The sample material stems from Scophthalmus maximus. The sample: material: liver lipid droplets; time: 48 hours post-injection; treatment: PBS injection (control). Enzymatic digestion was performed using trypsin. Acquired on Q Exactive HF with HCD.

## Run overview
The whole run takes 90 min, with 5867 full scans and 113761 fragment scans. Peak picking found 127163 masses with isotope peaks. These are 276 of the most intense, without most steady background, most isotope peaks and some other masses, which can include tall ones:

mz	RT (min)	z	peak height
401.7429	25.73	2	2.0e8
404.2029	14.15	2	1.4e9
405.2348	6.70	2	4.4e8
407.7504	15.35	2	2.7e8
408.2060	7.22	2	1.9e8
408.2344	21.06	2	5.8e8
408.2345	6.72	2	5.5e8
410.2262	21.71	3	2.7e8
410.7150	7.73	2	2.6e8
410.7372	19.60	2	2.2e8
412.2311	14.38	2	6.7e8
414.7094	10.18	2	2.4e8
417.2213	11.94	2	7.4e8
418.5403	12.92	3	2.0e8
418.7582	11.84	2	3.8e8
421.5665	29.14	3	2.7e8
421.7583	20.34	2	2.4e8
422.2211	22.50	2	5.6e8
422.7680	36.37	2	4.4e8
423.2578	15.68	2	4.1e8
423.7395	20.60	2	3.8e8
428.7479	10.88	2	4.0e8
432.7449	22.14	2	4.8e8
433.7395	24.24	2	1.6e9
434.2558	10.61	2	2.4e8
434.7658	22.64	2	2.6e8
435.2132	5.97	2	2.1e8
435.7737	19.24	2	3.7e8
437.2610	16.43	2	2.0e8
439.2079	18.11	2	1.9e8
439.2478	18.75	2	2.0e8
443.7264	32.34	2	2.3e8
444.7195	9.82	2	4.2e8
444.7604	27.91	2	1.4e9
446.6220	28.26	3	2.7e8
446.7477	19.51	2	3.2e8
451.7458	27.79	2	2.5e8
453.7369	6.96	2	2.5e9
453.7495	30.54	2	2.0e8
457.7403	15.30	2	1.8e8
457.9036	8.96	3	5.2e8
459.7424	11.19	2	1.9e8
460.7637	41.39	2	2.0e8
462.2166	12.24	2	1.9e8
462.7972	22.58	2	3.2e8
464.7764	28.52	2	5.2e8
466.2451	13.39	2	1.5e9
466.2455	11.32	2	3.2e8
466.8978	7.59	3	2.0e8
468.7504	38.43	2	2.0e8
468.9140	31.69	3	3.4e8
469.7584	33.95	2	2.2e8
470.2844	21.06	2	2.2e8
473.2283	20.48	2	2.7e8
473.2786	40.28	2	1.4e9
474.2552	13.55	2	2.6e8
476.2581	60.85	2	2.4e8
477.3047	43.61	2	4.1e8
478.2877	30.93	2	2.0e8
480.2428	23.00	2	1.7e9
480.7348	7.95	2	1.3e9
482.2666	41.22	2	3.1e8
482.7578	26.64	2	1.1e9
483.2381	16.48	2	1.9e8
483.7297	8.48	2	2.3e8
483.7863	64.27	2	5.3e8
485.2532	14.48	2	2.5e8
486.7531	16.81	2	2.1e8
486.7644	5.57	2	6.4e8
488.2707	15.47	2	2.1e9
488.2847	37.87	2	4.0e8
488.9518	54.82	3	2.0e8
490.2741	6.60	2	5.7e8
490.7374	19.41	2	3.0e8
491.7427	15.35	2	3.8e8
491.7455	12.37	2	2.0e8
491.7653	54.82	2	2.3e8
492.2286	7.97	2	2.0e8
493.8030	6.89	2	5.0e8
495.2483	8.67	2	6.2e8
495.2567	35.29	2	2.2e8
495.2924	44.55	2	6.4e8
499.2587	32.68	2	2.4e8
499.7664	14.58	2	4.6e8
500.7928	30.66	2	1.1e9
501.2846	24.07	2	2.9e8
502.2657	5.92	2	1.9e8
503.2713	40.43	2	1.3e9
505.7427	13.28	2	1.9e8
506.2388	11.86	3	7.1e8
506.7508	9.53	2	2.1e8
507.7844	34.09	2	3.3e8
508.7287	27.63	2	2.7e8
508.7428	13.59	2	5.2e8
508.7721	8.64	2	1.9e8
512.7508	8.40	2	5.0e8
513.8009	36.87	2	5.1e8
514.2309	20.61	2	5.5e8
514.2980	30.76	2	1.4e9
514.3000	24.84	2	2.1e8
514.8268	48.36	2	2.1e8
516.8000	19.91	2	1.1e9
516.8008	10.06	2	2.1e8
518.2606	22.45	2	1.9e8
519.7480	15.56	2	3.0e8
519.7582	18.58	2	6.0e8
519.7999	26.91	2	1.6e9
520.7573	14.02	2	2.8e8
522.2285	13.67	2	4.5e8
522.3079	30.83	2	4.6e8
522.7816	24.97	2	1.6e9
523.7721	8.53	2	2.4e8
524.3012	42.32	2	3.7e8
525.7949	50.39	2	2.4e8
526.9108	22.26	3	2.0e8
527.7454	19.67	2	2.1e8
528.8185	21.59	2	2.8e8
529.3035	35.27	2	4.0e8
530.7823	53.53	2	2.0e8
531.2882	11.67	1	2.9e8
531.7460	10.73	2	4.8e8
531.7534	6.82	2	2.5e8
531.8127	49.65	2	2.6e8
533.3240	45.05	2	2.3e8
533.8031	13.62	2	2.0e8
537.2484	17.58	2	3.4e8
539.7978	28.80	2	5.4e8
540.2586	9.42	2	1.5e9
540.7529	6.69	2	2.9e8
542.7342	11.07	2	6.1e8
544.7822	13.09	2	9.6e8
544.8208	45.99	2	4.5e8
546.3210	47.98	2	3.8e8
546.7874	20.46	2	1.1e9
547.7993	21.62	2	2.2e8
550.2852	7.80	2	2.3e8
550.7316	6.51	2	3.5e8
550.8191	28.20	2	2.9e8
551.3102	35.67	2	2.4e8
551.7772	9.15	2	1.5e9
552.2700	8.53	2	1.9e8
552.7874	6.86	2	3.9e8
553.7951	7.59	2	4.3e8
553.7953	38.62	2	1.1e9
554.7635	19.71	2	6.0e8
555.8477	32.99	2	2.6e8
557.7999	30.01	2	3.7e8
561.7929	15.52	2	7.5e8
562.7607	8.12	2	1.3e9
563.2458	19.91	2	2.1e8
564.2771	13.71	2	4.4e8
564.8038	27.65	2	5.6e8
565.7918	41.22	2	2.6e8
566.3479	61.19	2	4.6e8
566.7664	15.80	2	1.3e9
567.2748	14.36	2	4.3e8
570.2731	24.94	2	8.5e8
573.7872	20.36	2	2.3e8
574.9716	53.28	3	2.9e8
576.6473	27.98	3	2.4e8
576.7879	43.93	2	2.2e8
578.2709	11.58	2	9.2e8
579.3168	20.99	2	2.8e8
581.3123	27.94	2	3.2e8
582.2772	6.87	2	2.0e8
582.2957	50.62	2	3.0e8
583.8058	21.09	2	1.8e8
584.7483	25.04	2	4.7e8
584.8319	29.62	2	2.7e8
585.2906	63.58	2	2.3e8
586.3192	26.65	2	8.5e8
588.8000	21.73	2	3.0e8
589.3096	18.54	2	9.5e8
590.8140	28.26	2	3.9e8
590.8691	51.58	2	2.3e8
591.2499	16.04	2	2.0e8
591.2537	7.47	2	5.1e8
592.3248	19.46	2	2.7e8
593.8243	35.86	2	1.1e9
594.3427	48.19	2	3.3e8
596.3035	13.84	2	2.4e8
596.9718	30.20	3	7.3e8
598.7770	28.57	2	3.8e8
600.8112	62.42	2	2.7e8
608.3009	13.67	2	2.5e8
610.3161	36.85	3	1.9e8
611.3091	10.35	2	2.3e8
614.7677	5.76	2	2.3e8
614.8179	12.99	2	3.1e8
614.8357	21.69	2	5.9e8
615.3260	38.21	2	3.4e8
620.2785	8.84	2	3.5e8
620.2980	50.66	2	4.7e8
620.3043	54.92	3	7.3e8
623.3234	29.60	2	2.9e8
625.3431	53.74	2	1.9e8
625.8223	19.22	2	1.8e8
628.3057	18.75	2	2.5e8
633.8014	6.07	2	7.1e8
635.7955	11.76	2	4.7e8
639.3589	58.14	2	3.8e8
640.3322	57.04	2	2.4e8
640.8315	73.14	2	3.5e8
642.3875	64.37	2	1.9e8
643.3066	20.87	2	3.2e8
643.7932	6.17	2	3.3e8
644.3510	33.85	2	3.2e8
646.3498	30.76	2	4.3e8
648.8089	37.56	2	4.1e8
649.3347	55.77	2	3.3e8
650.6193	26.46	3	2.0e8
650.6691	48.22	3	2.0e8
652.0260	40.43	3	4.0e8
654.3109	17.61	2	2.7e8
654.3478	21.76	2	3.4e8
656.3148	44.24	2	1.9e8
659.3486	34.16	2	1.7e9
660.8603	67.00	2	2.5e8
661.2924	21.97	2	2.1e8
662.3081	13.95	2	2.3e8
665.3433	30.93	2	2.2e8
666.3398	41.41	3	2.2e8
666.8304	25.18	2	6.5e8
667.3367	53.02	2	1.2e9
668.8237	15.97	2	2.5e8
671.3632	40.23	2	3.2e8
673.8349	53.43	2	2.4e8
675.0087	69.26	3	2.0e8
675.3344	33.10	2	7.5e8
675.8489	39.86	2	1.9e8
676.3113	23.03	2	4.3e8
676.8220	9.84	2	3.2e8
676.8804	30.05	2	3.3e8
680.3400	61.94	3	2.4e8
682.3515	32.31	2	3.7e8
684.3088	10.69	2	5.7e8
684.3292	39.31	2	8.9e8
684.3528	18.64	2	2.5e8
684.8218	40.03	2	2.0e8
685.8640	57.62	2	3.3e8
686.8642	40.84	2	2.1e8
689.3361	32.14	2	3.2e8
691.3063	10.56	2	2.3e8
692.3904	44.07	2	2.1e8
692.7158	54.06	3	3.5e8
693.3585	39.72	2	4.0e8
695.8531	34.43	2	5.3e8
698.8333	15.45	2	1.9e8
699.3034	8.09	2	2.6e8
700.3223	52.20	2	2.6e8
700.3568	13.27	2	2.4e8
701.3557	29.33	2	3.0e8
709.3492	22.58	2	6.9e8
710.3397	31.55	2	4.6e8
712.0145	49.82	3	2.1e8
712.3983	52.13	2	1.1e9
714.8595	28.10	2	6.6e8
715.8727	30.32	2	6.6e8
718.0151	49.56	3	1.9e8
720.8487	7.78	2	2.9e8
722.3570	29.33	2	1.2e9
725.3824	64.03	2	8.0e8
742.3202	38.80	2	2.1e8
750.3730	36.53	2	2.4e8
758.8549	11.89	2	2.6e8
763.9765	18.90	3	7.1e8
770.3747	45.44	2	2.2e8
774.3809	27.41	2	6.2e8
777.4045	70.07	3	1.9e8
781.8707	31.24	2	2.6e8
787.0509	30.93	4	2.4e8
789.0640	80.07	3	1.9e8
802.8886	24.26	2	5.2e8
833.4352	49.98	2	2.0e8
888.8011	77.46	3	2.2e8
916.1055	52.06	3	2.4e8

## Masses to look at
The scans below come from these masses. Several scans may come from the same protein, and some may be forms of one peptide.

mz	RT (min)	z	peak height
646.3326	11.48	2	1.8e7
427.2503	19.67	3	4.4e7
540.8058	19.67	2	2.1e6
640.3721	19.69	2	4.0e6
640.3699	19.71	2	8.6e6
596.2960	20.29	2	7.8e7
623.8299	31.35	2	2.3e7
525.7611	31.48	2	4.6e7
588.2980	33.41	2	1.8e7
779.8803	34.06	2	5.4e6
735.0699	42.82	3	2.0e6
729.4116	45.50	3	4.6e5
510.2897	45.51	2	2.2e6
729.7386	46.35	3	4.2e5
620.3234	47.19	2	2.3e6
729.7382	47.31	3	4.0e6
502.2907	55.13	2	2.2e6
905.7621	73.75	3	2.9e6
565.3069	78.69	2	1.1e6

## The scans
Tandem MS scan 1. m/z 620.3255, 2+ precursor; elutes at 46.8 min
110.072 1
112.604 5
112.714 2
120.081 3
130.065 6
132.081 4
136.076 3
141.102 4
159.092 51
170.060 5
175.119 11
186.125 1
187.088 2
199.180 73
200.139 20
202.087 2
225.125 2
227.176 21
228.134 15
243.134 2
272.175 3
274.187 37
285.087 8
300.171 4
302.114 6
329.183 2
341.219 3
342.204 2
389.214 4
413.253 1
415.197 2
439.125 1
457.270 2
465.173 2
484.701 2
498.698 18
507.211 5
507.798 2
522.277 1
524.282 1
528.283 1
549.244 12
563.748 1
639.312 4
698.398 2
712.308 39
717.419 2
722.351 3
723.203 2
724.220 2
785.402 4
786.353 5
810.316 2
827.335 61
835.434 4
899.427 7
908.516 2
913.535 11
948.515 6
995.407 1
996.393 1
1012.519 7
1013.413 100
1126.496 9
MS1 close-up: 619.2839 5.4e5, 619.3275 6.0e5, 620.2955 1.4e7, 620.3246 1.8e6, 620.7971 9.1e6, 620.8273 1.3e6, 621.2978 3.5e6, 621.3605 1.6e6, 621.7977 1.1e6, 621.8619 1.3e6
Peak assignments: 175.119 y1+ | 524.282 y4+ | 639.312 y5+ | 786.353 y6+ | 899.427 y7+ | 1012.519 y8+ | 228.134 b2+ | 341.219 b3+ | 722.351 y6-CH4SO+ | 835.434 y7-CH4SO+ | 948.515 y8-CH4SO+ | 200.139 a2+ | 120.081 imm. F
Proposed sequence: (cam)-GLLLM(ox)DTTFR
Probability correct: 35%
Competing matches: something unlisted, probability 65%

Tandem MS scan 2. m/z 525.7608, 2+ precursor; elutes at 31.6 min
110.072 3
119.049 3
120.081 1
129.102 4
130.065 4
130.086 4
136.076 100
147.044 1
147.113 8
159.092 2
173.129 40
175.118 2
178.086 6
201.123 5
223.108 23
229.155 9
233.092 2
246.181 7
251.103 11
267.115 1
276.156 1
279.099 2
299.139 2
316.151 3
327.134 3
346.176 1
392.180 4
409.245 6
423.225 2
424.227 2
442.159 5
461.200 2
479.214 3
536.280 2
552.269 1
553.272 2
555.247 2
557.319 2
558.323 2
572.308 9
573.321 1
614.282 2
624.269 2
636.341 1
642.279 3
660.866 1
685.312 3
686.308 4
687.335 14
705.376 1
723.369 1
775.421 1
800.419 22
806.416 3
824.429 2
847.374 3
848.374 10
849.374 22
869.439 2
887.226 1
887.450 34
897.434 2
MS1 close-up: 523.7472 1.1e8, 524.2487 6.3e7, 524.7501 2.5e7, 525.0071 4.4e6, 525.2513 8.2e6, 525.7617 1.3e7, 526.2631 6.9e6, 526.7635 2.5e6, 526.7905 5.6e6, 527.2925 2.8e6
Peak assignments: 147.113 y1+ | 246.181 y2+ | 409.245 y3+ | 572.308 y4+ | 687.335 y5+ | 800.419 y6+ | 887.450 y7+ | 251.103 b2+ | 479.214 b4+ | 642.279 b5+ | 129.102 y1-H2O+ | 130.086 y1-NH3+ | 229.155 y2-NH3+ | 869.439 y7-H2O+ | 233.092 b2-H2O+ | 346.176 b3-H2O+ | 461.200 b4-H2O+ | 624.269 b5-H2O+ | 223.108 a2+ | 614.282 a5+ | 173.129 int SL-CO | 201.123 int SL | 279.099 int DY | 299.139 int YY-CO | 316.151 int SLD | 327.134 int YY | 392.180 int LDY | 442.159 int DYY | 555.247 int LDYY | 136.076 imm. Y
Proposed sequence: YSLDYYVK
Probability correct: 99%
Competing matches: none found

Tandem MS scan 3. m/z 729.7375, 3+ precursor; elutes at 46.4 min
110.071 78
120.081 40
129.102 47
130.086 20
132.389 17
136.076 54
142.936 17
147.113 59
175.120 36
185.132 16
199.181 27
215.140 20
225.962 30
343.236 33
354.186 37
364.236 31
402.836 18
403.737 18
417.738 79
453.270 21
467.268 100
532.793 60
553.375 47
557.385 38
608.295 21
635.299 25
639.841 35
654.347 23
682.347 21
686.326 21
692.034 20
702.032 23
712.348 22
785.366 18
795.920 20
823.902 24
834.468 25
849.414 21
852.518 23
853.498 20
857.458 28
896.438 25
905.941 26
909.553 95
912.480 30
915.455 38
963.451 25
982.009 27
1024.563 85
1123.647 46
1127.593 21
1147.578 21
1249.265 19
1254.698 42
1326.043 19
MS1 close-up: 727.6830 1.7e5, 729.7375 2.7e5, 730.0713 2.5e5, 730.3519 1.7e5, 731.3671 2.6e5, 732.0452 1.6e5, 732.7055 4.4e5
Peak assignments: 147.113 y1+ | 343.236 y3+ | 553.375 y5+ | 852.518 y8+ | 909.553 y9+ | 1024.563 y10+ | 1123.647 y11+ | 1254.698 y12+ | 912.480 y17++ | 364.236 b3+ | 834.468 b7+ | 417.738 b7++ | 467.268 b8++ | 532.793 b9++ | 639.841 b11++ | 129.102 y1-H2O+ | 130.086 y1-NH3+ | 857.458 b16-H2O++ | 199.181 a2+ | 110.071 imm. H | 136.076 imm. Y
Proposed sequence: LLHYLGHVMVN(deam)GPTTPLPVK
Probability correct: 99%
Competing matches: none found

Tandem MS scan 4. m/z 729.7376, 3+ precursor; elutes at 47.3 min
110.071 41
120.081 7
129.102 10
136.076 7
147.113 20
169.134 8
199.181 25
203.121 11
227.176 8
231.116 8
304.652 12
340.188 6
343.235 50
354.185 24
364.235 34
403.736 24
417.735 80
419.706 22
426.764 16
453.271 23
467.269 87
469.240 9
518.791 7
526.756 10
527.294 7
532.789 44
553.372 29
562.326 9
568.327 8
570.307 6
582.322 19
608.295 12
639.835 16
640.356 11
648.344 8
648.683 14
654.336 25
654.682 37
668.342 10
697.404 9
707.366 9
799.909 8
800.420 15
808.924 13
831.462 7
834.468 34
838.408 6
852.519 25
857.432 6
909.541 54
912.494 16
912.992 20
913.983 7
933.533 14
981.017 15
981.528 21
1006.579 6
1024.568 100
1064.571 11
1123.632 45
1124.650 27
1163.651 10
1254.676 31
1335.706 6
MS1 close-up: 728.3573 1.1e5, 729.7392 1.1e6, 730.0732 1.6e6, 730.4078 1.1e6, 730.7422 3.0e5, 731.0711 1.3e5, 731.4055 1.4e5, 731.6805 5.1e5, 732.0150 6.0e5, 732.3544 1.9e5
Same precursor as scan 3. The peaks in common include that scan's y3+, y5+, y8+, y9+, y10+, y11+, y12+ and y17++.
Peak assignments: 147.113 y1+ | 343.235 y3+ | 553.372 y5+ | 852.519 y8+ | 426.764 y8++ | 909.541 y9+ | 1024.568 y10+ | 1123.632 y11+ | 562.326 y11++ | 1254.676 y12+ | 912.494 y17++ | 981.017 y18++ | 227.176 b2+ | 364.235 b3+ | 527.294 b4+ | 697.404 b6+ | 834.468 b7+ | 417.735 b7++ | 933.533 b8+ | 467.269 b8++ | 1064.571 b9+ | 532.789 b9++ | 1163.651 b10+ | 582.322 b10++ | 639.835 b11++ | 668.342 b12++ | 129.102 y1-H2O+ | 808.924 b15-H2O++ | 913.983 b17-H2O++ | 199.181 a2+ | 203.121 int VM-CO | 231.116 int VM | 110.071 imm. H | 136.076 imm. Y | 912.992 y17++ M+1
Proposed sequence: LLHYLGHVMVN(deam)GPTTPLPVK
Probability correct: 99%
Competing matches: none found

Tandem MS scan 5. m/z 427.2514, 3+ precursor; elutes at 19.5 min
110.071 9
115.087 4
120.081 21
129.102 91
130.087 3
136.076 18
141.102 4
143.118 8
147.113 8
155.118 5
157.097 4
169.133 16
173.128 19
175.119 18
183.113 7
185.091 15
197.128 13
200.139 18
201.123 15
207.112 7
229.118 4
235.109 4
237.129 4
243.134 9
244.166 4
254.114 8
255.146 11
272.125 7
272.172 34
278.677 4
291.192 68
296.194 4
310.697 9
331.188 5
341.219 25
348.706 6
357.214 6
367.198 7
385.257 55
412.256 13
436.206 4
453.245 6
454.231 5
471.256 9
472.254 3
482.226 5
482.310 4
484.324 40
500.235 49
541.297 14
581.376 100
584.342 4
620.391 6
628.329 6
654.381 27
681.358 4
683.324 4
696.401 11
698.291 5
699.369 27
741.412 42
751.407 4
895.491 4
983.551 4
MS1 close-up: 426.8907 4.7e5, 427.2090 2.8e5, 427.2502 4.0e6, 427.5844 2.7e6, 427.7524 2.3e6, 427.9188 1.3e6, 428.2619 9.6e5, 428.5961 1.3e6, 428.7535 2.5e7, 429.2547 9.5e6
Peak assignments: 175.119 y1+ | 272.172 y2+ | 385.257 y3+ | 484.324 y4+ | 581.376 y5+ | 291.192 y5++ | 696.401 y6+ | 348.706 y6++ | 983.551 y9+ | 200.139 b2+ | 471.256 b5+ | 584.342 b6+ | 699.369 b7+ | 895.491 b9+ | 255.146 y2-NH3+ | 183.113 b2-NH3+ | 367.198 b4-NH3+ | 453.245 b5-H2O+ | 454.231 b5-NH3+ | 681.358 b7-H2O+ | 157.097 int PS-CO | 169.133 int PV-CO | 173.128 int SI-CO | 185.091 int PS | 197.128 int PV | 201.123 int SI | 229.118 int ID | 254.114 int PSS-H2O | 272.125 int PSS | 500.235 int PSSID
Proposed sequence: AKPSSIDPVIPR
Probability correct: 98%
Competing matches: none found

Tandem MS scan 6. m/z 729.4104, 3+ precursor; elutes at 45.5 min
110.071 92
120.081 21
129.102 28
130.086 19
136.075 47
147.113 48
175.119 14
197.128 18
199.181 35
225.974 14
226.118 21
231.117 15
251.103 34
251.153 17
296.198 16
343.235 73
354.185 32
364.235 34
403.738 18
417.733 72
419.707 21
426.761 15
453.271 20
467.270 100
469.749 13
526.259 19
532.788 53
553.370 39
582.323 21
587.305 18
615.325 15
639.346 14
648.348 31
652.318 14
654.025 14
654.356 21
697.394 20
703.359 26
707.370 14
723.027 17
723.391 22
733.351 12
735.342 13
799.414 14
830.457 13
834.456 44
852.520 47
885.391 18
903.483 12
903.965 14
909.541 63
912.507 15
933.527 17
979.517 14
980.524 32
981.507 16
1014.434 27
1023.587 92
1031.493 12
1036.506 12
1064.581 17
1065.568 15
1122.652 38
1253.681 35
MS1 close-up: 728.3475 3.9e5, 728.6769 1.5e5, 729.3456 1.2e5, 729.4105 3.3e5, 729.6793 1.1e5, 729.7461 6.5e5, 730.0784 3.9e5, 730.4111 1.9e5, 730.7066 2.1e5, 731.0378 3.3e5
Relative to scan 3, this peptide measures about 0.98 Da lighter. Recurring here: that scan's b7++, b8++, b9++, y1+, y3+, y5+, y8+ and y9+. Shifted by that mass, divided by the ion's charge: scan 3's b11++ to 639.346, y10+ to 1023.587, y11+ to 1122.652.
Peak assignments: 147.113 y1+ | 343.235 y3+ | 553.370 y5+ | 852.520 y8+ | 426.761 y8++ | 909.541 y9+ | 1023.587 y10+ | 1122.652 y11+ | 1253.681 y12+ | 830.457 y16++ | 980.524 y18++ | 654.025 y18+++ | 364.235 b3+ | 697.394 b6+ | 834.456 b7+ | 417.733 b7++ | 933.527 b8+ | 467.270 b8++ | 1064.581 b9+ | 532.788 b9++ | 582.323 b10++ | 639.346 b11++ | 129.102 y1-H2O+ | 130.086 y1-NH3+ | 903.483 y17-NH3++ | 707.370 b13-H2O++ | 199.181 a2+ | 197.128 int PV | 231.117 int VM | 110.071 imm. H | 136.075 imm. Y | 654.356 y18+++ M+1
Proposed sequence: LLHYLGHVMVNGPTTPLPVK
Probability correct: 99%
Competing matches: none found

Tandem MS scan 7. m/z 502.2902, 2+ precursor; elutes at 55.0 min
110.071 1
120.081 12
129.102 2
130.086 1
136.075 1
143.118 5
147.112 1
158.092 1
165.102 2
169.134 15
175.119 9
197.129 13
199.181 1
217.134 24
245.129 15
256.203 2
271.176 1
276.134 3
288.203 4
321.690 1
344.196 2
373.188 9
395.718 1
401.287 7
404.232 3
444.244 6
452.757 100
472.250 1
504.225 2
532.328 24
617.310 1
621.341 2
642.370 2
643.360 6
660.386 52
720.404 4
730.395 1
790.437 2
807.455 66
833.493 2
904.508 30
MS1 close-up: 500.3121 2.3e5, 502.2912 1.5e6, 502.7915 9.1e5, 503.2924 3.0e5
Peak assignments: 175.119 y1+ | 288.203 y2+ | 401.287 y3+ | 532.328 y4+ | 660.386 y5+ | 807.455 y6+ | 404.232 y6++ | 904.508 y7+ | 452.757 y7++ | 197.129 b2+ | 344.196 b3+ | 158.092 y1-NH3+ | 271.176 y2-NH3+ | 643.360 y5-NH3+ | 395.718 y6-NH3++ | 444.244 y7-NH3++ | 169.134 a2+ | 217.134 int PF-CO | 245.129 int PF | 276.134 int FQ | 373.188 int PFQ | 504.225 int PFQM | 617.310 int PFQML | 730.395 int PFQMLL | 120.081 imm. F
Proposed sequence: VPFQMLLR
Probability correct: 99%
Competing matches: none found

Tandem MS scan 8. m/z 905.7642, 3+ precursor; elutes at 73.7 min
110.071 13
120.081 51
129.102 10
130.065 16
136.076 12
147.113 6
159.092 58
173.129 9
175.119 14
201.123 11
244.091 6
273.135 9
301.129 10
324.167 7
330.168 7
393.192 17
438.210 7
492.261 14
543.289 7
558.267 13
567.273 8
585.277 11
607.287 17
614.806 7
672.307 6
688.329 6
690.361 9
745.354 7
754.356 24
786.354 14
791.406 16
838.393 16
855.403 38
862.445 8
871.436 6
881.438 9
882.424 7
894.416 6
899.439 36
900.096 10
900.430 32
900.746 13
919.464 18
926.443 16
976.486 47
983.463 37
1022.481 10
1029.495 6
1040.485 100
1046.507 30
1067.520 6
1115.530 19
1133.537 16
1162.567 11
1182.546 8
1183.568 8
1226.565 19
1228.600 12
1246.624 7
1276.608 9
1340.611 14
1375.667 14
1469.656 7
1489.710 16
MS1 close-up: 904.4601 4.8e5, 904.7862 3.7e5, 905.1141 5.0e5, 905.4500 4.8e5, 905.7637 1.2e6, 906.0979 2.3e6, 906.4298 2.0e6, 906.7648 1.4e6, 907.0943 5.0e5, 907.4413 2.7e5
Peak assignments: 175.119 y1+ | 393.192 y3+ | 492.261 y4+ | 607.287 y5+ | 754.356 y6+ | 855.403 y7+ | 926.443 y8+ | 983.463 y9+ | 1040.485 y10+ | 1226.565 y11+ | 1340.611 y12+ | 1469.656 y13+ | 1022.481 y18++ | 324.167 b3+ | 438.210 b4+ | 585.277 b5+ | 672.307 b6+ | 786.354 b7+ | 899.439 b8+ | 1046.507 b9+ | 1133.537 b10+ | 567.273 b10++ | 1246.624 b11+ | 1375.667 b12+ | 1489.710 b13+ | 745.354 b13++ | 838.393 b14++ | 543.289 y5-CH4SO+ | 690.361 y6-CH4SO+ | 791.406 y7-CH4SO+ | 862.445 y8-CH4SO+ | 919.464 y9-CH4SO+ | 976.486 y10-CH4SO+ | 1162.567 y11-CH4SO+ | 1276.608 y12-CH4SO+ | 1115.530 b10-H2O+ | 558.267 b10-H2O++ | 614.806 b11-H2O++ | 173.129 int SL-CO | 201.123 int SL | 244.091 int EN | 273.135 int NW-CO | 301.129 int NW | 330.168 int SLE | 110.071 imm. H | 120.081 imm. F | 159.092 imm. W
Proposed sequence: VSHNFSNLFSLENWGGATFDVAM(ox)R
Probability correct: 99%
Competing matches: none found

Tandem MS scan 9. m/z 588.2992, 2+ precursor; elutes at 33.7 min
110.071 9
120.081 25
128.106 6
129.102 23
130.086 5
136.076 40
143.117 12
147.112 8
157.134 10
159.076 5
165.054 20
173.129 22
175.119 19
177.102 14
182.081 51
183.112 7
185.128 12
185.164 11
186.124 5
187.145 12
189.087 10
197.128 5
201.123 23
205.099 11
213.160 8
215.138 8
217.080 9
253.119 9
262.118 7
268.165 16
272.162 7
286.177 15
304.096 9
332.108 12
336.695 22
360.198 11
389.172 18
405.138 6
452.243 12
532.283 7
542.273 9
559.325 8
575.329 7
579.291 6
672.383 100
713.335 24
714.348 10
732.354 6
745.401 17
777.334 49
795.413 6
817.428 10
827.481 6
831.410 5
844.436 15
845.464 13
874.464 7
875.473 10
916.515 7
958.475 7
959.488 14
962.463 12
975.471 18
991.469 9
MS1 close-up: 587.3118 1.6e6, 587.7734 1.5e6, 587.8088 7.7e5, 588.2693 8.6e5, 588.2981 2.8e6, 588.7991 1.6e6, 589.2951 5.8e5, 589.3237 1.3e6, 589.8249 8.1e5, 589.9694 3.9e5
Peak assignments: 175.119 y1+ | 575.329 y5+ | 672.383 y6+ | 336.695 y6++ | 844.436 y8+ | 975.471 y9+ | 201.123 b2+ | 183.112 b2-H2O+ | 173.129 a2+ | 579.291 precursor-H2O++ | 304.096 int MGD | 120.081 imm. F
Proposed sequence: VTMGDPPVGFR
Probability correct: 99%
Competing matches: none found

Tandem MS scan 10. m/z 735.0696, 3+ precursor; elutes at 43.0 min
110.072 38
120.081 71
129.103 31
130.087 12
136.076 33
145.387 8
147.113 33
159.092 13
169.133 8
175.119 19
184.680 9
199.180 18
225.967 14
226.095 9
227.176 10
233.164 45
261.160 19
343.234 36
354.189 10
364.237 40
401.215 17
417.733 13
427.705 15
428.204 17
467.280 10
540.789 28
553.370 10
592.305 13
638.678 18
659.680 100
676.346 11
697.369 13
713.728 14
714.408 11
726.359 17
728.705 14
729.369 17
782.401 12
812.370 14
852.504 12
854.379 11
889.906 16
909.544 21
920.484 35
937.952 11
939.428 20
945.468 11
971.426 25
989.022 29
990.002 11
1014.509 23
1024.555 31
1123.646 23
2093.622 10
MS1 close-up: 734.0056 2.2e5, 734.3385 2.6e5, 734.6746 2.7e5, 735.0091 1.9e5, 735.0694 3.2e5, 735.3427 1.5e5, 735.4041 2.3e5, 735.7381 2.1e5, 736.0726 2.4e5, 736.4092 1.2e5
Compared with scan 4, the neutral mass is about 16.00 Da heavier. Shared peaks include that scan's b7++, y1+, y3+, y5+, y8+, y9+, y10+ and y11+. Shifted by that mass, divided by the ion's charge: scan 4's b9++ to 540.789, b12++ to 676.346, y17++ to 920.484, y18++ to 989.022.
Peak assignments: 147.113 y1+ | 343.234 y3+ | 553.370 y5+ | 852.504 y8+ | 909.544 y9+ | 1024.555 y10+ | 1123.646 y11+ | 782.401 y15++ | 920.484 y17++ | 989.022 y18++ | 659.680 y18+++ | 227.176 b2+ | 364.237 b3+ | 417.733 b7++ | 540.789 b9++ | 676.346 b12++ | 129.103 y1-H2O+ | 130.087 y1-NH3+ | 199.180 a2+ | 110.072 imm. H | 136.076 imm. Y
Proposed sequence: LLHYLGHVM(ox)VN(deam)GPTTPLPVK
Probability correct: 99%
Competing matches: none found

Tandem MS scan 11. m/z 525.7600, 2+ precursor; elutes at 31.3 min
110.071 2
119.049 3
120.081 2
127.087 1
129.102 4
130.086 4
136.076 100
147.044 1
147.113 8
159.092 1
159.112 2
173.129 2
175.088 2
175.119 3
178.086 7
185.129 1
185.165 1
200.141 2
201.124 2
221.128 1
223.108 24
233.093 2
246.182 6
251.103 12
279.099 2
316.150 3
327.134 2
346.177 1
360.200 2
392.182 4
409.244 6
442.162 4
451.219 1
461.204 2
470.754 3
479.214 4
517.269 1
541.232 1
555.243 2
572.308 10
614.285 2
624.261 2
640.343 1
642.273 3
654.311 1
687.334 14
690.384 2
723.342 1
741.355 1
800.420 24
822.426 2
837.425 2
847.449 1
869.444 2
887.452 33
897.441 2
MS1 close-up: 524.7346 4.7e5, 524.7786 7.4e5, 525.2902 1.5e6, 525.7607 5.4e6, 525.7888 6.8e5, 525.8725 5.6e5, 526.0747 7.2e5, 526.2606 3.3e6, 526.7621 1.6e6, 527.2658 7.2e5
The same precursor as scan 2 and at about the same time. The peaks in common include that scan's b5+, y1+, y2+, y3+, y4+, y5+, y6+ and y7+.
Peak assignments: 147.113 y1+ | 246.182 y2+ | 409.244 y3+ | 572.308 y4+ | 687.334 y5+ | 800.420 y6+ | 887.452 y7+ | 251.103 b2+ | 479.214 b4+ | 642.273 b5+ | 129.102 y1-H2O+ | 130.086 y1-NH3+ | 869.444 y7-H2O+ | 233.093 b2-H2O+ | 346.177 b3-H2O+ | 461.204 b4-H2O+ | 624.261 b5-H2O+ | 223.108 a2+ | 451.219 a4+ | 614.285 a5+ | 173.129 int SL-CO | 201.124 int SL | 279.099 int DY | 316.150 int SLD | 327.134 int YY | 392.182 int LDY | 442.162 int DYY | 541.232 int DYYV | 555.243 int LDYY | 136.076 imm. Y
Proposed sequence: YSLDYYVK
Probability correct: 99%
Competing matches: none found

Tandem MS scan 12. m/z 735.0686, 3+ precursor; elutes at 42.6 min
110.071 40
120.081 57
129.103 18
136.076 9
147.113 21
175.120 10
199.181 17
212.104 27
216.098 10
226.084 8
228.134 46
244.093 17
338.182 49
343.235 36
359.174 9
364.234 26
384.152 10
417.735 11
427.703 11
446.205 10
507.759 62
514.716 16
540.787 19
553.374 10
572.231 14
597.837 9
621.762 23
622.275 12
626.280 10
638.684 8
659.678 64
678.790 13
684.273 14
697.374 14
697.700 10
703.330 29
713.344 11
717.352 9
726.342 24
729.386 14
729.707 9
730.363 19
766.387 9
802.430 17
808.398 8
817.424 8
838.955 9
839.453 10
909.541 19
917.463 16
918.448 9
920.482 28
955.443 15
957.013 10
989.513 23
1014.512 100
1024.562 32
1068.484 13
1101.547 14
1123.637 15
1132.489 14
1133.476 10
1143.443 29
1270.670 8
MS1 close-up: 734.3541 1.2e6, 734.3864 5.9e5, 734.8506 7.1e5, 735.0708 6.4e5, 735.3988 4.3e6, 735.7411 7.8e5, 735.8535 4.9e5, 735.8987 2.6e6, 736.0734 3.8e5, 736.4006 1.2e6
Same precursor as scan 10 and at about the same time. Recurring here: scan 10's y1+, y3+, y5+, y9+, y10+, y11+, y17++ and y18+++.
Peak assignments: 147.113 y1+ | 343.235 y3+ | 553.374 y5+ | 909.541 y9+ | 1024.562 y10+ | 1123.637 y11+ | 1270.670 y12+ | 838.955 y16++ | 920.482 y17++ | 659.678 y18+++ | 697.374 y19+++ | 364.234 b3+ | 417.735 b7++ | 540.787 b9++ | 129.103 y1-H2O+ | 766.387 b14-H2O++ | 199.181 a2+ | 110.071 imm. H | 136.076 imm. Y | 839.453 y16++ M+1
Proposed sequence: LLHYLGHVM(ox)VN(deam)GPTTPLPVK
Probability correct: 99%
Competing matches: none found

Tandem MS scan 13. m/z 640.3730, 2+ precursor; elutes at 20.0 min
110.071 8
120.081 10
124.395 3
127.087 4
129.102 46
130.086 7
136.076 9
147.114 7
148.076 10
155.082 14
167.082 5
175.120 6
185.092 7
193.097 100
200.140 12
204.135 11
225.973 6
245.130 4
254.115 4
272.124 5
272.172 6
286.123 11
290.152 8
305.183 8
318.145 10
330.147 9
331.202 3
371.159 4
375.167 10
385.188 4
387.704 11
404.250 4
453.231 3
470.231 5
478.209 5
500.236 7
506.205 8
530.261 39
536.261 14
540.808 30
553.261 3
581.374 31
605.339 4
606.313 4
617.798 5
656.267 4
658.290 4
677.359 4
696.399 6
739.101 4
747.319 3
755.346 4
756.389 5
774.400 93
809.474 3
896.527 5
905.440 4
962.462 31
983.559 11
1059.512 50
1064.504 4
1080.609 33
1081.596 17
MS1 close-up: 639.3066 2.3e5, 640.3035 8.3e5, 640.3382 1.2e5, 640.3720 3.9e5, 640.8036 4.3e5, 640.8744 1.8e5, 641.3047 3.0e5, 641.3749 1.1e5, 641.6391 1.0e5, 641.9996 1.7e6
Same neutral mass as scan 5, in a different charge state and at about the same time. Shared peaks include that scan's b2+, y1+, y2+, y5+, y6+ and y9+.
Peak assignments: 175.120 y1+ | 272.172 y2+ | 581.374 y5+ | 696.399 y6+ | 809.474 y7+ | 896.527 y8+ | 983.559 y9+ | 1080.609 y10+ | 540.808 y10++ | 200.140 b2+
Proposed sequence: AKPSSIDPVIPR
Probability correct: 99%
Competing matches: none found

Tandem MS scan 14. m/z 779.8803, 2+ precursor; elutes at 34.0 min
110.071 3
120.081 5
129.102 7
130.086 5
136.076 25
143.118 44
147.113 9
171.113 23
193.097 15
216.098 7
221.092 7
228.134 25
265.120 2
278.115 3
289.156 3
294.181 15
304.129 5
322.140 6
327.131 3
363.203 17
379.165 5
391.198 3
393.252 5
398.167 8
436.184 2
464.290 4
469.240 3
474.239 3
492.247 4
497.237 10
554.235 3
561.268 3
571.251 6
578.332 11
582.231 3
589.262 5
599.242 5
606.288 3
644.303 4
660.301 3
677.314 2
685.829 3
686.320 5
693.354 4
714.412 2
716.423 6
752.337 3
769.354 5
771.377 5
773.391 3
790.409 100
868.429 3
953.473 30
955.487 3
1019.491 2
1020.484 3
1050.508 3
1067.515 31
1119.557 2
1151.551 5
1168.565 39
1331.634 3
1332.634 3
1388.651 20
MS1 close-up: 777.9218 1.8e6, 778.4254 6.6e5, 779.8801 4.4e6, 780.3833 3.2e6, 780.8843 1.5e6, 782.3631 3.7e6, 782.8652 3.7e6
Peak assignments: 147.113 y1+ | 294.181 y2+ | 393.252 y3+ | 464.290 y4+ | 578.332 y5+ | 693.354 y6+ | 790.409 y7+ | 953.473 y8+ | 1067.515 y9+ | 1168.565 y10+ | 1331.634 y11+ | 1388.651 y12+ | 171.113 b2+ | 228.134 b3+ | 391.198 b4+ | 492.247 b5+ | 606.288 b6+ | 769.354 b7+ | 129.102 y1-H2O+ | 130.086 y1-NH3+ | 773.391 y7-NH3+ | 685.829 y12-H2O++ | 686.320 y12-NH3++ | 474.239 b5-H2O+ | 589.262 b6-NH3+ | 143.118 a2+ | 363.203 a4+ | 193.097 int GY-CO | 216.098 int TN | 221.092 int GY | 265.120 int YT | 278.115 int NY | 304.129 int GYT-H2O | 322.140 int GYT | 327.131 int PDN | 398.167 int PDNA | 436.184 int GYTN | 497.237 int PDNAV | 644.303 int PDNAVF | 120.081 imm. F | 136.076 imm. Y | 1332.634 y11+ M+1
Proposed sequence: AVGYTNYPDNAVFK
Probability correct: 99%
Competing matches: none found

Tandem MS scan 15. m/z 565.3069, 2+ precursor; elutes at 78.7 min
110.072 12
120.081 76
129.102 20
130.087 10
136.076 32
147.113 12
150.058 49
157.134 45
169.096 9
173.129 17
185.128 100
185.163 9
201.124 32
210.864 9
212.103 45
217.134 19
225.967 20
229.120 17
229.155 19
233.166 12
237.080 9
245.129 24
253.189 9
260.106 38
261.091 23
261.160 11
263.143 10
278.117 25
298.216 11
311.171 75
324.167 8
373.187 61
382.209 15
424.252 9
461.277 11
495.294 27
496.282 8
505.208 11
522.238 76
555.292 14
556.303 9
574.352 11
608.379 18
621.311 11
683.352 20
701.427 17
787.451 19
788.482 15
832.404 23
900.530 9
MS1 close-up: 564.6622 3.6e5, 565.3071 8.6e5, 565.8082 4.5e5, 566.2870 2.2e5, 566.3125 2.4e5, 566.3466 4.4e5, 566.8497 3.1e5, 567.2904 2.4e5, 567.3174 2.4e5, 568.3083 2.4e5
Peak assignments: 150.058 y1+ | 278.117 y2+ | 522.238 y4+ | 621.311 y5+ | 832.404 y7+ | 185.128 b2+ | 298.216 b3+ | 608.379 b6+ | 260.106 y2-H2O+ | 261.091 y2-NH3+ | 505.208 y4-NH3+ | 157.134 a2+ | 556.303 precursor-H2O++ | 212.103 int PN | 217.134 int PF-CO | 245.129 int PF | 311.171 int PNV | 373.187 int PFQ | 555.292 int PNVPF | 683.352 int PNVPFQ | 120.081 imm. F
Proposed sequence: ALIPNVPFQM
Probability correct: 99%
Competing matches: none found

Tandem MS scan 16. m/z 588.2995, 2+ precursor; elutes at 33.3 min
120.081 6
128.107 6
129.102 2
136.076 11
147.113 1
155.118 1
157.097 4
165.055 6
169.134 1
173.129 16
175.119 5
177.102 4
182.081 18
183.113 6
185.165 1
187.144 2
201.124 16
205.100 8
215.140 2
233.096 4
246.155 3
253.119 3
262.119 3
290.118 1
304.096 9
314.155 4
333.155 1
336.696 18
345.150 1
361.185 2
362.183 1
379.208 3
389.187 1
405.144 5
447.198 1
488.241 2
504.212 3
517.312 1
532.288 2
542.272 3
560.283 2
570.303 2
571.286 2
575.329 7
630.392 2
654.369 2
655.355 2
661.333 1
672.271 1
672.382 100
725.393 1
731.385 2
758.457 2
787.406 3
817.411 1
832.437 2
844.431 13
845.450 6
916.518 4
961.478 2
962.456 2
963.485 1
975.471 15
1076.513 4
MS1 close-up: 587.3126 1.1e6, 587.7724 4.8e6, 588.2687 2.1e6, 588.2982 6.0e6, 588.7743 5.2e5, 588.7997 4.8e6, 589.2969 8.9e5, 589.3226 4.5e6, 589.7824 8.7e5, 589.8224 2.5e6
The same precursor as scan 9 and at about the same time. Shared peaks include scan 9's b2+, y1+, y5+, y6+, y6++, y8+ and y9+.
Peak assignments: 175.119 y1+ | 379.208 y3+ | 575.329 y5+ | 672.382 y6+ | 336.696 y6++ | 787.406 y7+ | 844.431 y8+ | 975.471 y9+ | 488.241 y9++ | 1076.513 y10+ | 201.124 b2+ | 389.187 b4+ | 504.212 b5+ | 362.183 y3-NH3+ | 655.355 y6-NH3+ | 183.113 b2-H2O+ | 314.155 b3-H2O+ | 173.129 a2+ | 129.102 int VG-CO | 157.097 int VG | 205.100 int TM-CO | 233.096 int TM | 290.118 int TMG | 304.096 int MGD | 405.144 int TMGD | 120.081 imm. F
Proposed sequence: VTMGDPPVGFR
Probability correct: 99%
Competing matches: none found

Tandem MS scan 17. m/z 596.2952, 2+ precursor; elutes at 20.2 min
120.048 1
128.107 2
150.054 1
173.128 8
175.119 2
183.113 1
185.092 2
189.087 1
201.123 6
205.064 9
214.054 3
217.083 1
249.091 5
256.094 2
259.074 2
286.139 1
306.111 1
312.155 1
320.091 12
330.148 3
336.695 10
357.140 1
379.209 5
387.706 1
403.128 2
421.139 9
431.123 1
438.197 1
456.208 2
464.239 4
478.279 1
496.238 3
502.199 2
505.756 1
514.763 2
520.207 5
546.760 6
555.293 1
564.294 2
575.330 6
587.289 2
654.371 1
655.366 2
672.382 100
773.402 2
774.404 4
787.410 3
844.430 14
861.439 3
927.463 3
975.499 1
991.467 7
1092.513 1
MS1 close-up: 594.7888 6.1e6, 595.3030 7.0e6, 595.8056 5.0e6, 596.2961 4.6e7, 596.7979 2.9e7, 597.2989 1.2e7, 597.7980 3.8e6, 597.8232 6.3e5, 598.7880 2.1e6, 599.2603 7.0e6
Relative to scan 16, this peptide measures about 15.99 Da heavier. Recurring here: that scan's b2+, y1+, y3+, y5+, y6+, y6++, y7+ and y8+. Moved by the same mass, divided by the ion's charge: scan 16's b5+ to 520.207, y9+ to 991.467, y9++ to 496.238, y10+ to 1092.513.
Peak assignments: 175.119 y1+ | 379.209 y3+ | 478.279 y4+ | 575.330 y5+ | 672.382 y6+ | 336.695 y6++ | 787.410 y7+ | 844.430 y8+ | 991.467 y9+ | 496.238 y9++ | 1092.513 y10+ | 546.760 y10++ | 201.123 b2+ | 520.207 b5+ | 927.463 y9-CH4SO+ | 464.239 y9-CH4SO++ | 514.763 y10-CH4SO++ | 183.113 b2-H2O+ | 330.148 b3-H2O+ | 456.208 b5-CH4SO+ | 502.199 b5-H2O+ | 173.128 a2+ | 564.294 precursor-CH4SO++ | 587.289 precursor-H2O++ | 205.064 int M(ox)G | 249.091 int TM(ox) | 306.111 int TM(ox)G | 320.091 int M(ox)GD | 421.139 int TM(ox)GD
Proposed sequence: VTM(ox)GDPPVGFR
Probability correct: 99%
Competing matches: none found

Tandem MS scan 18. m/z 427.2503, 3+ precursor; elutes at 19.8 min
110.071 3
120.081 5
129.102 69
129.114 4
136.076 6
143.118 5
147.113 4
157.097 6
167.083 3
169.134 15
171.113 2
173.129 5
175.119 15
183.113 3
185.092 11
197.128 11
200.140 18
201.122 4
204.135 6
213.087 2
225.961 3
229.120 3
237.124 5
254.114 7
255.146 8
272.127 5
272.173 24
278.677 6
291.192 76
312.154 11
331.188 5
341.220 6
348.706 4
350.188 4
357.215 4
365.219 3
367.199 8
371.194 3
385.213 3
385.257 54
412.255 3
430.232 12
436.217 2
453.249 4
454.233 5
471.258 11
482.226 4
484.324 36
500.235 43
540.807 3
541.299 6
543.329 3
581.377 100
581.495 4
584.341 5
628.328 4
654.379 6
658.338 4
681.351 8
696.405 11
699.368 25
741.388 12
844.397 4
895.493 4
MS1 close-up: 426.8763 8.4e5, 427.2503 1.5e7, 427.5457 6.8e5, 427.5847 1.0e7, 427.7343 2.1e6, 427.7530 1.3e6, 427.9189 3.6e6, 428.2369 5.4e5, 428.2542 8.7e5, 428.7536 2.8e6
Same neutral mass as scan 13, at another charge and at about the same time. Recurring here: that scan's b2+, y1+, y2+, y5+, y6+ and y10++.
Peak assignments: 175.119 y1+ | 272.173 y2+ | 385.257 y3+ | 484.324 y4+ | 581.377 y5+ | 291.192 y5++ | 696.405 y6+ | 348.706 y6++ | 540.807 y10++ | 200.140 b2+ | 471.258 b5+ | 584.341 b6+ | 699.368 b7+ | 350.188 b7++ | 895.493 b9+ | 255.146 y2-NH3+ | 183.113 b2-NH3+ | 367.199 b4-NH3+ | 453.249 b5-H2O+ | 454.233 b5-NH3+ | 681.351 b7-H2O+ | 157.097 int PS-CO | 167.083 int PS-H2O | 169.134 int PV-CO | 173.129 int SI-CO | 185.092 int PS | 197.128 int PV | 201.122 int SI | 213.087 int DP | 229.120 int ID | 312.154 int DPV | 500.235 int PSSID | 129.114 imm. R
Proposed sequence: AKPSSIDPVIPR
Probability correct: 98%
Competing matches: none found

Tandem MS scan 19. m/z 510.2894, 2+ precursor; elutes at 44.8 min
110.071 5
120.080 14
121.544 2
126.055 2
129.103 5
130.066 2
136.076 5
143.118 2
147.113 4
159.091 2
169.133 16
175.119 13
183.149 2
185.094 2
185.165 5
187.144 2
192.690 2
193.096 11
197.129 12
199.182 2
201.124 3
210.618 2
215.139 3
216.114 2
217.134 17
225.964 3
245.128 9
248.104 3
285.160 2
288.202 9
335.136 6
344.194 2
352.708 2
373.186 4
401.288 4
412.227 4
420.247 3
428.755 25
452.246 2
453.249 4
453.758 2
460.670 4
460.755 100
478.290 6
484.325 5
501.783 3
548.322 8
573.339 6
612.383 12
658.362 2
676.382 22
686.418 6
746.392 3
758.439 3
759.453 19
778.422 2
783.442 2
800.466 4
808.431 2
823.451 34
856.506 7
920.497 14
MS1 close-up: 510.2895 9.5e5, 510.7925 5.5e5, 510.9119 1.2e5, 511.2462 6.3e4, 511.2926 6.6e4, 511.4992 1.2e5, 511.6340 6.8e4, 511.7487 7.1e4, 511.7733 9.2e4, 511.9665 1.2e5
Relative to scan 7, this peptide measures about 16.00 Da heavier. Shared peaks include that scan's b2+, b3+, y1+, y2+ and y3+. Shifted by that mass, divided by the ion's charge: scan 7's y4+ to 548.322, y5+ to 676.382, y6+ to 823.451, y6++ to 412.227, y7+ to 920.497.
Peak assignments: 175.119 y1+ | 288.202 y2+ | 401.288 y3+ | 548.322 y4+ | 676.382 y5+ | 823.451 y6+ | 412.227 y6++ | 920.497 y7+ | 460.755 y7++ | 197.129 b2+ | 344.194 b3+ | 484.325 y4-CH4SO+ | 612.383 y5-CH4SO+ | 759.453 y6-CH4SO+ | 856.506 y7-CH4SO+ | 428.755 y7-CH4SO++ | 452.246 y7-NH3++ | 169.133 a2+ | 478.290 precursor-CH4SO++ | 501.783 precursor-NH3++ | 217.134 int PF-CO | 245.128 int PF | 373.186 int PFQ | 746.392 int PFQM(ox)LL | 120.080 imm. F
Proposed sequence: VPFQM(ox)LLR
Probability correct: 99%
Competing matches: none found

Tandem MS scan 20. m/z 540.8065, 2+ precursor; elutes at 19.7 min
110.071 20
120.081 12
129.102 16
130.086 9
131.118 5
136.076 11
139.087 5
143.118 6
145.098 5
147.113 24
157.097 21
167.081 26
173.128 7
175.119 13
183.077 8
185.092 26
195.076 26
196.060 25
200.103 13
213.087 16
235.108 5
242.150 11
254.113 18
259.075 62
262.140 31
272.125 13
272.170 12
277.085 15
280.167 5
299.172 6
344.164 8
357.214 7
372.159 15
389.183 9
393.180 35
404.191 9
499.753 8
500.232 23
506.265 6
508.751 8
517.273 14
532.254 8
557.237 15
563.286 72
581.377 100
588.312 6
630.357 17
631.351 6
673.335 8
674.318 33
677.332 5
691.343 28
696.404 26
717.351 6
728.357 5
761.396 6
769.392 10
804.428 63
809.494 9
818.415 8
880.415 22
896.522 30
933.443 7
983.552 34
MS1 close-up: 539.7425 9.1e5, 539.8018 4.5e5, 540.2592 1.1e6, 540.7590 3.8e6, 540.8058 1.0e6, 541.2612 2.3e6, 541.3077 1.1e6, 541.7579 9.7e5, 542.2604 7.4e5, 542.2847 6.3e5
Against scan 18, this peptide measures about 199.13 Da lighter. The peaks in common include scan 18's y1+, y2+, y5+ and y6+. Moved by the same mass: scan 18's b5+ to 272.125 (b3+ here), b7+ to 500.232 (b5+ here).
Peak assignments: 175.119 y1+ | 272.170 y2+ | 581.377 y5+ | 696.404 y6+ | 809.494 y7+ | 896.522 y8+ | 983.552 y9+ | 185.092 b2+ | 272.125 b3+ | 500.232 b5+ | 167.081 b2-H2O+ | 254.113 b3-H2O+ | 157.097 a2+
Proposed sequence: PSSIDPVIPR
Probability correct: 99%
Competing matches: none found

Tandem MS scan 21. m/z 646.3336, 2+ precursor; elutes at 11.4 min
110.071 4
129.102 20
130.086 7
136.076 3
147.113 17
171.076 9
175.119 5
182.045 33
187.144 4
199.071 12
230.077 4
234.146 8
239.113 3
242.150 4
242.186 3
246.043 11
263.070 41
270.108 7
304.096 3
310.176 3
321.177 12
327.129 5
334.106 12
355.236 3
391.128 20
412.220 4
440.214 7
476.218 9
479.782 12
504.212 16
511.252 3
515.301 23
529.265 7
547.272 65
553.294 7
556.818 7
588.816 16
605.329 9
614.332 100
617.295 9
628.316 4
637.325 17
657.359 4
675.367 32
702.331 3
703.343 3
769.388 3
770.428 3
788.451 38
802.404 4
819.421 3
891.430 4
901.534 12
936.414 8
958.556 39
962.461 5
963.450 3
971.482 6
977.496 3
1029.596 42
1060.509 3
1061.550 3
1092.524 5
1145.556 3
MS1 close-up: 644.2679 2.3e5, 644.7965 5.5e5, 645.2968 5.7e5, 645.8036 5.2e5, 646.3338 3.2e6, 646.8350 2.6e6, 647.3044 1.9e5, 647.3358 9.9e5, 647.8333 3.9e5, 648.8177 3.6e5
Peak assignments: 147.113 y1+ | 234.146 y2+ | 321.177 y3+ | 547.272 y5+ | 675.367 y6+ | 788.451 y7+ | 901.534 y8+ | 958.556 y9+ | 479.782 y9++ | 1029.596 y10+ | 515.301 y10++ | 588.816 y11++ | 263.070 b2+ | 334.106 b3+ | 391.128 b4+ | 504.212 b5+ | 617.295 b6+ | 971.482 b9+ | 1145.556 b11+ | 129.102 y1-H2O+ | 130.086 y1-NH3+ | 529.265 y5-H2O+ | 657.359 y6-H2O+ | 556.818 y11-CH4SO++ | 199.071 b2-CH4SO+ | 270.108 b3-CH4SO+ | 327.129 b4-CH4SO+ | 440.214 b5-CH4SO+ | 553.294 b6-CH4SO+ | 476.218 a5+ | 614.332 precursor-CH4SO++ | 637.325 precursor-H2O++ | 242.150 int AGL | 242.186 int LK | 355.236 int AGLL
Proposed sequence: DM(ox)AGLLKPESSK
Probability correct: 99%
Competing matches: none found

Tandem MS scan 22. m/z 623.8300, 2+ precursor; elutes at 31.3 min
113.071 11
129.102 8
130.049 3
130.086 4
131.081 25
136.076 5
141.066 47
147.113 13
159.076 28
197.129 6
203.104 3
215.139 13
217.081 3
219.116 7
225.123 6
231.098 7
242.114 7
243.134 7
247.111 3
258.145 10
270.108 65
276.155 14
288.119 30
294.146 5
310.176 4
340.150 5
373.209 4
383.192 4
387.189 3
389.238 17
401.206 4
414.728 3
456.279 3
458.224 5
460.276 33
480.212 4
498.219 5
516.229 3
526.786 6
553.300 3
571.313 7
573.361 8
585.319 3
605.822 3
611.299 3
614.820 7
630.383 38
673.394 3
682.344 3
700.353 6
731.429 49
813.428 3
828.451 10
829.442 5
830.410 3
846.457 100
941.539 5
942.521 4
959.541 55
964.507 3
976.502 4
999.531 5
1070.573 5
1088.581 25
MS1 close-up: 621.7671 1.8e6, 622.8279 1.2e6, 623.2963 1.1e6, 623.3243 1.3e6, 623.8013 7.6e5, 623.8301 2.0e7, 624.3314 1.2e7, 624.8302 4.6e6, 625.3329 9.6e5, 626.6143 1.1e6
Peak assignments: 147.113 y1+ | 276.155 y2+ | 389.238 y3+ | 460.276 y4+ | 573.361 y5+ | 630.383 y6+ | 731.429 y7+ | 846.457 y8+ | 959.541 y9+ | 1088.581 y10+ | 159.076 b2+ | 288.119 b3+ | 401.206 b4+ | 516.229 b5+ | 129.102 y1-H2O+ | 130.086 y1-NH3+ | 258.145 y2-H2O+ | 828.451 y8-H2O+ | 414.728 y8-H2O++ | 941.539 y9-H2O+ | 942.521 y9-NH3+ | 1070.573 y10-H2O+ | 141.066 b2-H2O+ | 270.108 b3-H2O+ | 383.192 b4-H2O+ | 498.219 b5-H2O+ | 131.081 a2+ | 373.209 a4+ | 614.820 precursor-H2O++ | 203.104 int TE-CO | 215.139 int EL-CO | 217.081 int DT | 225.123 int EL-H2O | 231.098 int TE | 243.134 int EL | 387.189 int LDTG
Proposed sequence: GTELDTGIALEK
Probability correct: 99%
Competing matches: none found

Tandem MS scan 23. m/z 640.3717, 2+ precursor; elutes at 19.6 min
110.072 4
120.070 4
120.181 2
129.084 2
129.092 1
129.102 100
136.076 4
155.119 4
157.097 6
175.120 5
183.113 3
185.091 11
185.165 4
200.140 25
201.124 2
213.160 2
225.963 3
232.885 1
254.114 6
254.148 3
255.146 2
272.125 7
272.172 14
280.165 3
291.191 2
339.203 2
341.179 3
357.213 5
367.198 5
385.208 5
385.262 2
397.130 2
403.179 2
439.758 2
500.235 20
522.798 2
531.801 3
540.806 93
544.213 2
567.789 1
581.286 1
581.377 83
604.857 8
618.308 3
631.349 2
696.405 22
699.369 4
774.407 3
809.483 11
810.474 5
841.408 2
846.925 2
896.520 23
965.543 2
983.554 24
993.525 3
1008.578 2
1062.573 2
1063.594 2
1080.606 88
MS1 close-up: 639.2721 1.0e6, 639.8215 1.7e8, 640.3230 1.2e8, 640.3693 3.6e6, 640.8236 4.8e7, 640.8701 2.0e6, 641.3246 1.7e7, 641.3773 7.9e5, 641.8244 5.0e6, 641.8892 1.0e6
Same neutral mass as scan 18, at another charge and at about the same time. Shared peaks include scan 18's b2+, b7+, y1+, y2+, y3+, y5+, y6+ and y10++.
Peak assignments: 175.120 y1+ | 272.172 y2+ | 385.262 y3+ | 581.377 y5+ | 696.405 y6+ | 809.483 y7+ | 896.520 y8+ | 983.554 y9+ | 1080.606 y10+ | 540.806 y10++ | 604.857 y11++ | 200.140 b2+ | 699.369 b7+ | 1008.578 b10+ | 255.146 y2-NH3+ | 439.758 y8-H2O++ | 965.543 y9-H2O+ | 1063.594 y10-NH3+ | 531.801 y10-H2O++ | 183.113 b2-NH3+ | 280.165 b3-NH3+ | 367.198 b4-NH3+ | 341.179 b7-H2O++ | 157.097 int PS-CO | 185.091 int PS | 185.165 int VI-CO | 201.124 int SI | 213.160 int VI | 254.114 int PSS-H2O | 272.125 int PSS | 385.208 int PSSI | 500.235 int PSSID
Proposed sequence: AKPSSIDPVIPR
Probability correct: 99%
Competing matches: none found

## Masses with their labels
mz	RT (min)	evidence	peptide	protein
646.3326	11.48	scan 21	DM(ox)AGLLKPESSK	pcxb
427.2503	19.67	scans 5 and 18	AKPSSIDPVIPR	pcxb
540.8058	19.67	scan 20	PSSIDPVIPR	pcxb
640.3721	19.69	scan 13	AKPSSIDPVIPR	pcxb
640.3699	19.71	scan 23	AKPSSIDPVIPR	pcxb
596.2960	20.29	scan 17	VTM(ox)GDPPVGFR	pcxb
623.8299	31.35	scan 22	GTELDTGIALEK	pcxb
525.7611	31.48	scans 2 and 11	YSLDYYVK	pcxb
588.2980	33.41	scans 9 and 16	VTMGDPPVGFR	pcxb
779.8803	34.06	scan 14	AVGYTNYPDNAVFK	pcxb
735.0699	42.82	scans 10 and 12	LLHYLGHVM(ox)VN(deam)GPTTPLPVK	pcxb
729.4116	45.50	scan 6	LLHYLGHVMVNGPTTPLPVK	pcxb
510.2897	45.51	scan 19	VPFQM(ox)LLR	pcxb
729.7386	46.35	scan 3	LLHYLGHVMVN(deam)GPTTPLPVK	pcxb
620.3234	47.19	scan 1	(cam)-GLLLM(ox)DTTFR (only a guess)	pcxb, if the peptide is right
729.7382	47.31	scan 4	LLHYLGHVMVN(deam)GPTTPLPVK	pcxb
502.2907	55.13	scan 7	VPFQMLLR	pcxb
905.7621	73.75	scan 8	VSHNFSNLFSLENWGGATFDVAM(ox)R	pcxb
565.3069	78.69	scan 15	ALIPNVPFQM	pcxb

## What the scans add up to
- Scans 2, 3, 4, 5, 6, 7, 8, 9, 10, 11, 12, 13, 14, 15, 16, 17, 18, 19, 20, 21, 22 and 23: 11 peptides of Pyruvate carboxylase (pcxb, A0A8D3E401). These scans cover residues 511-553, 605-628, 643-655, 659-672, 729-736, 753-764 and 830-841 of its 1190 residues. Scan 1 may belong here too.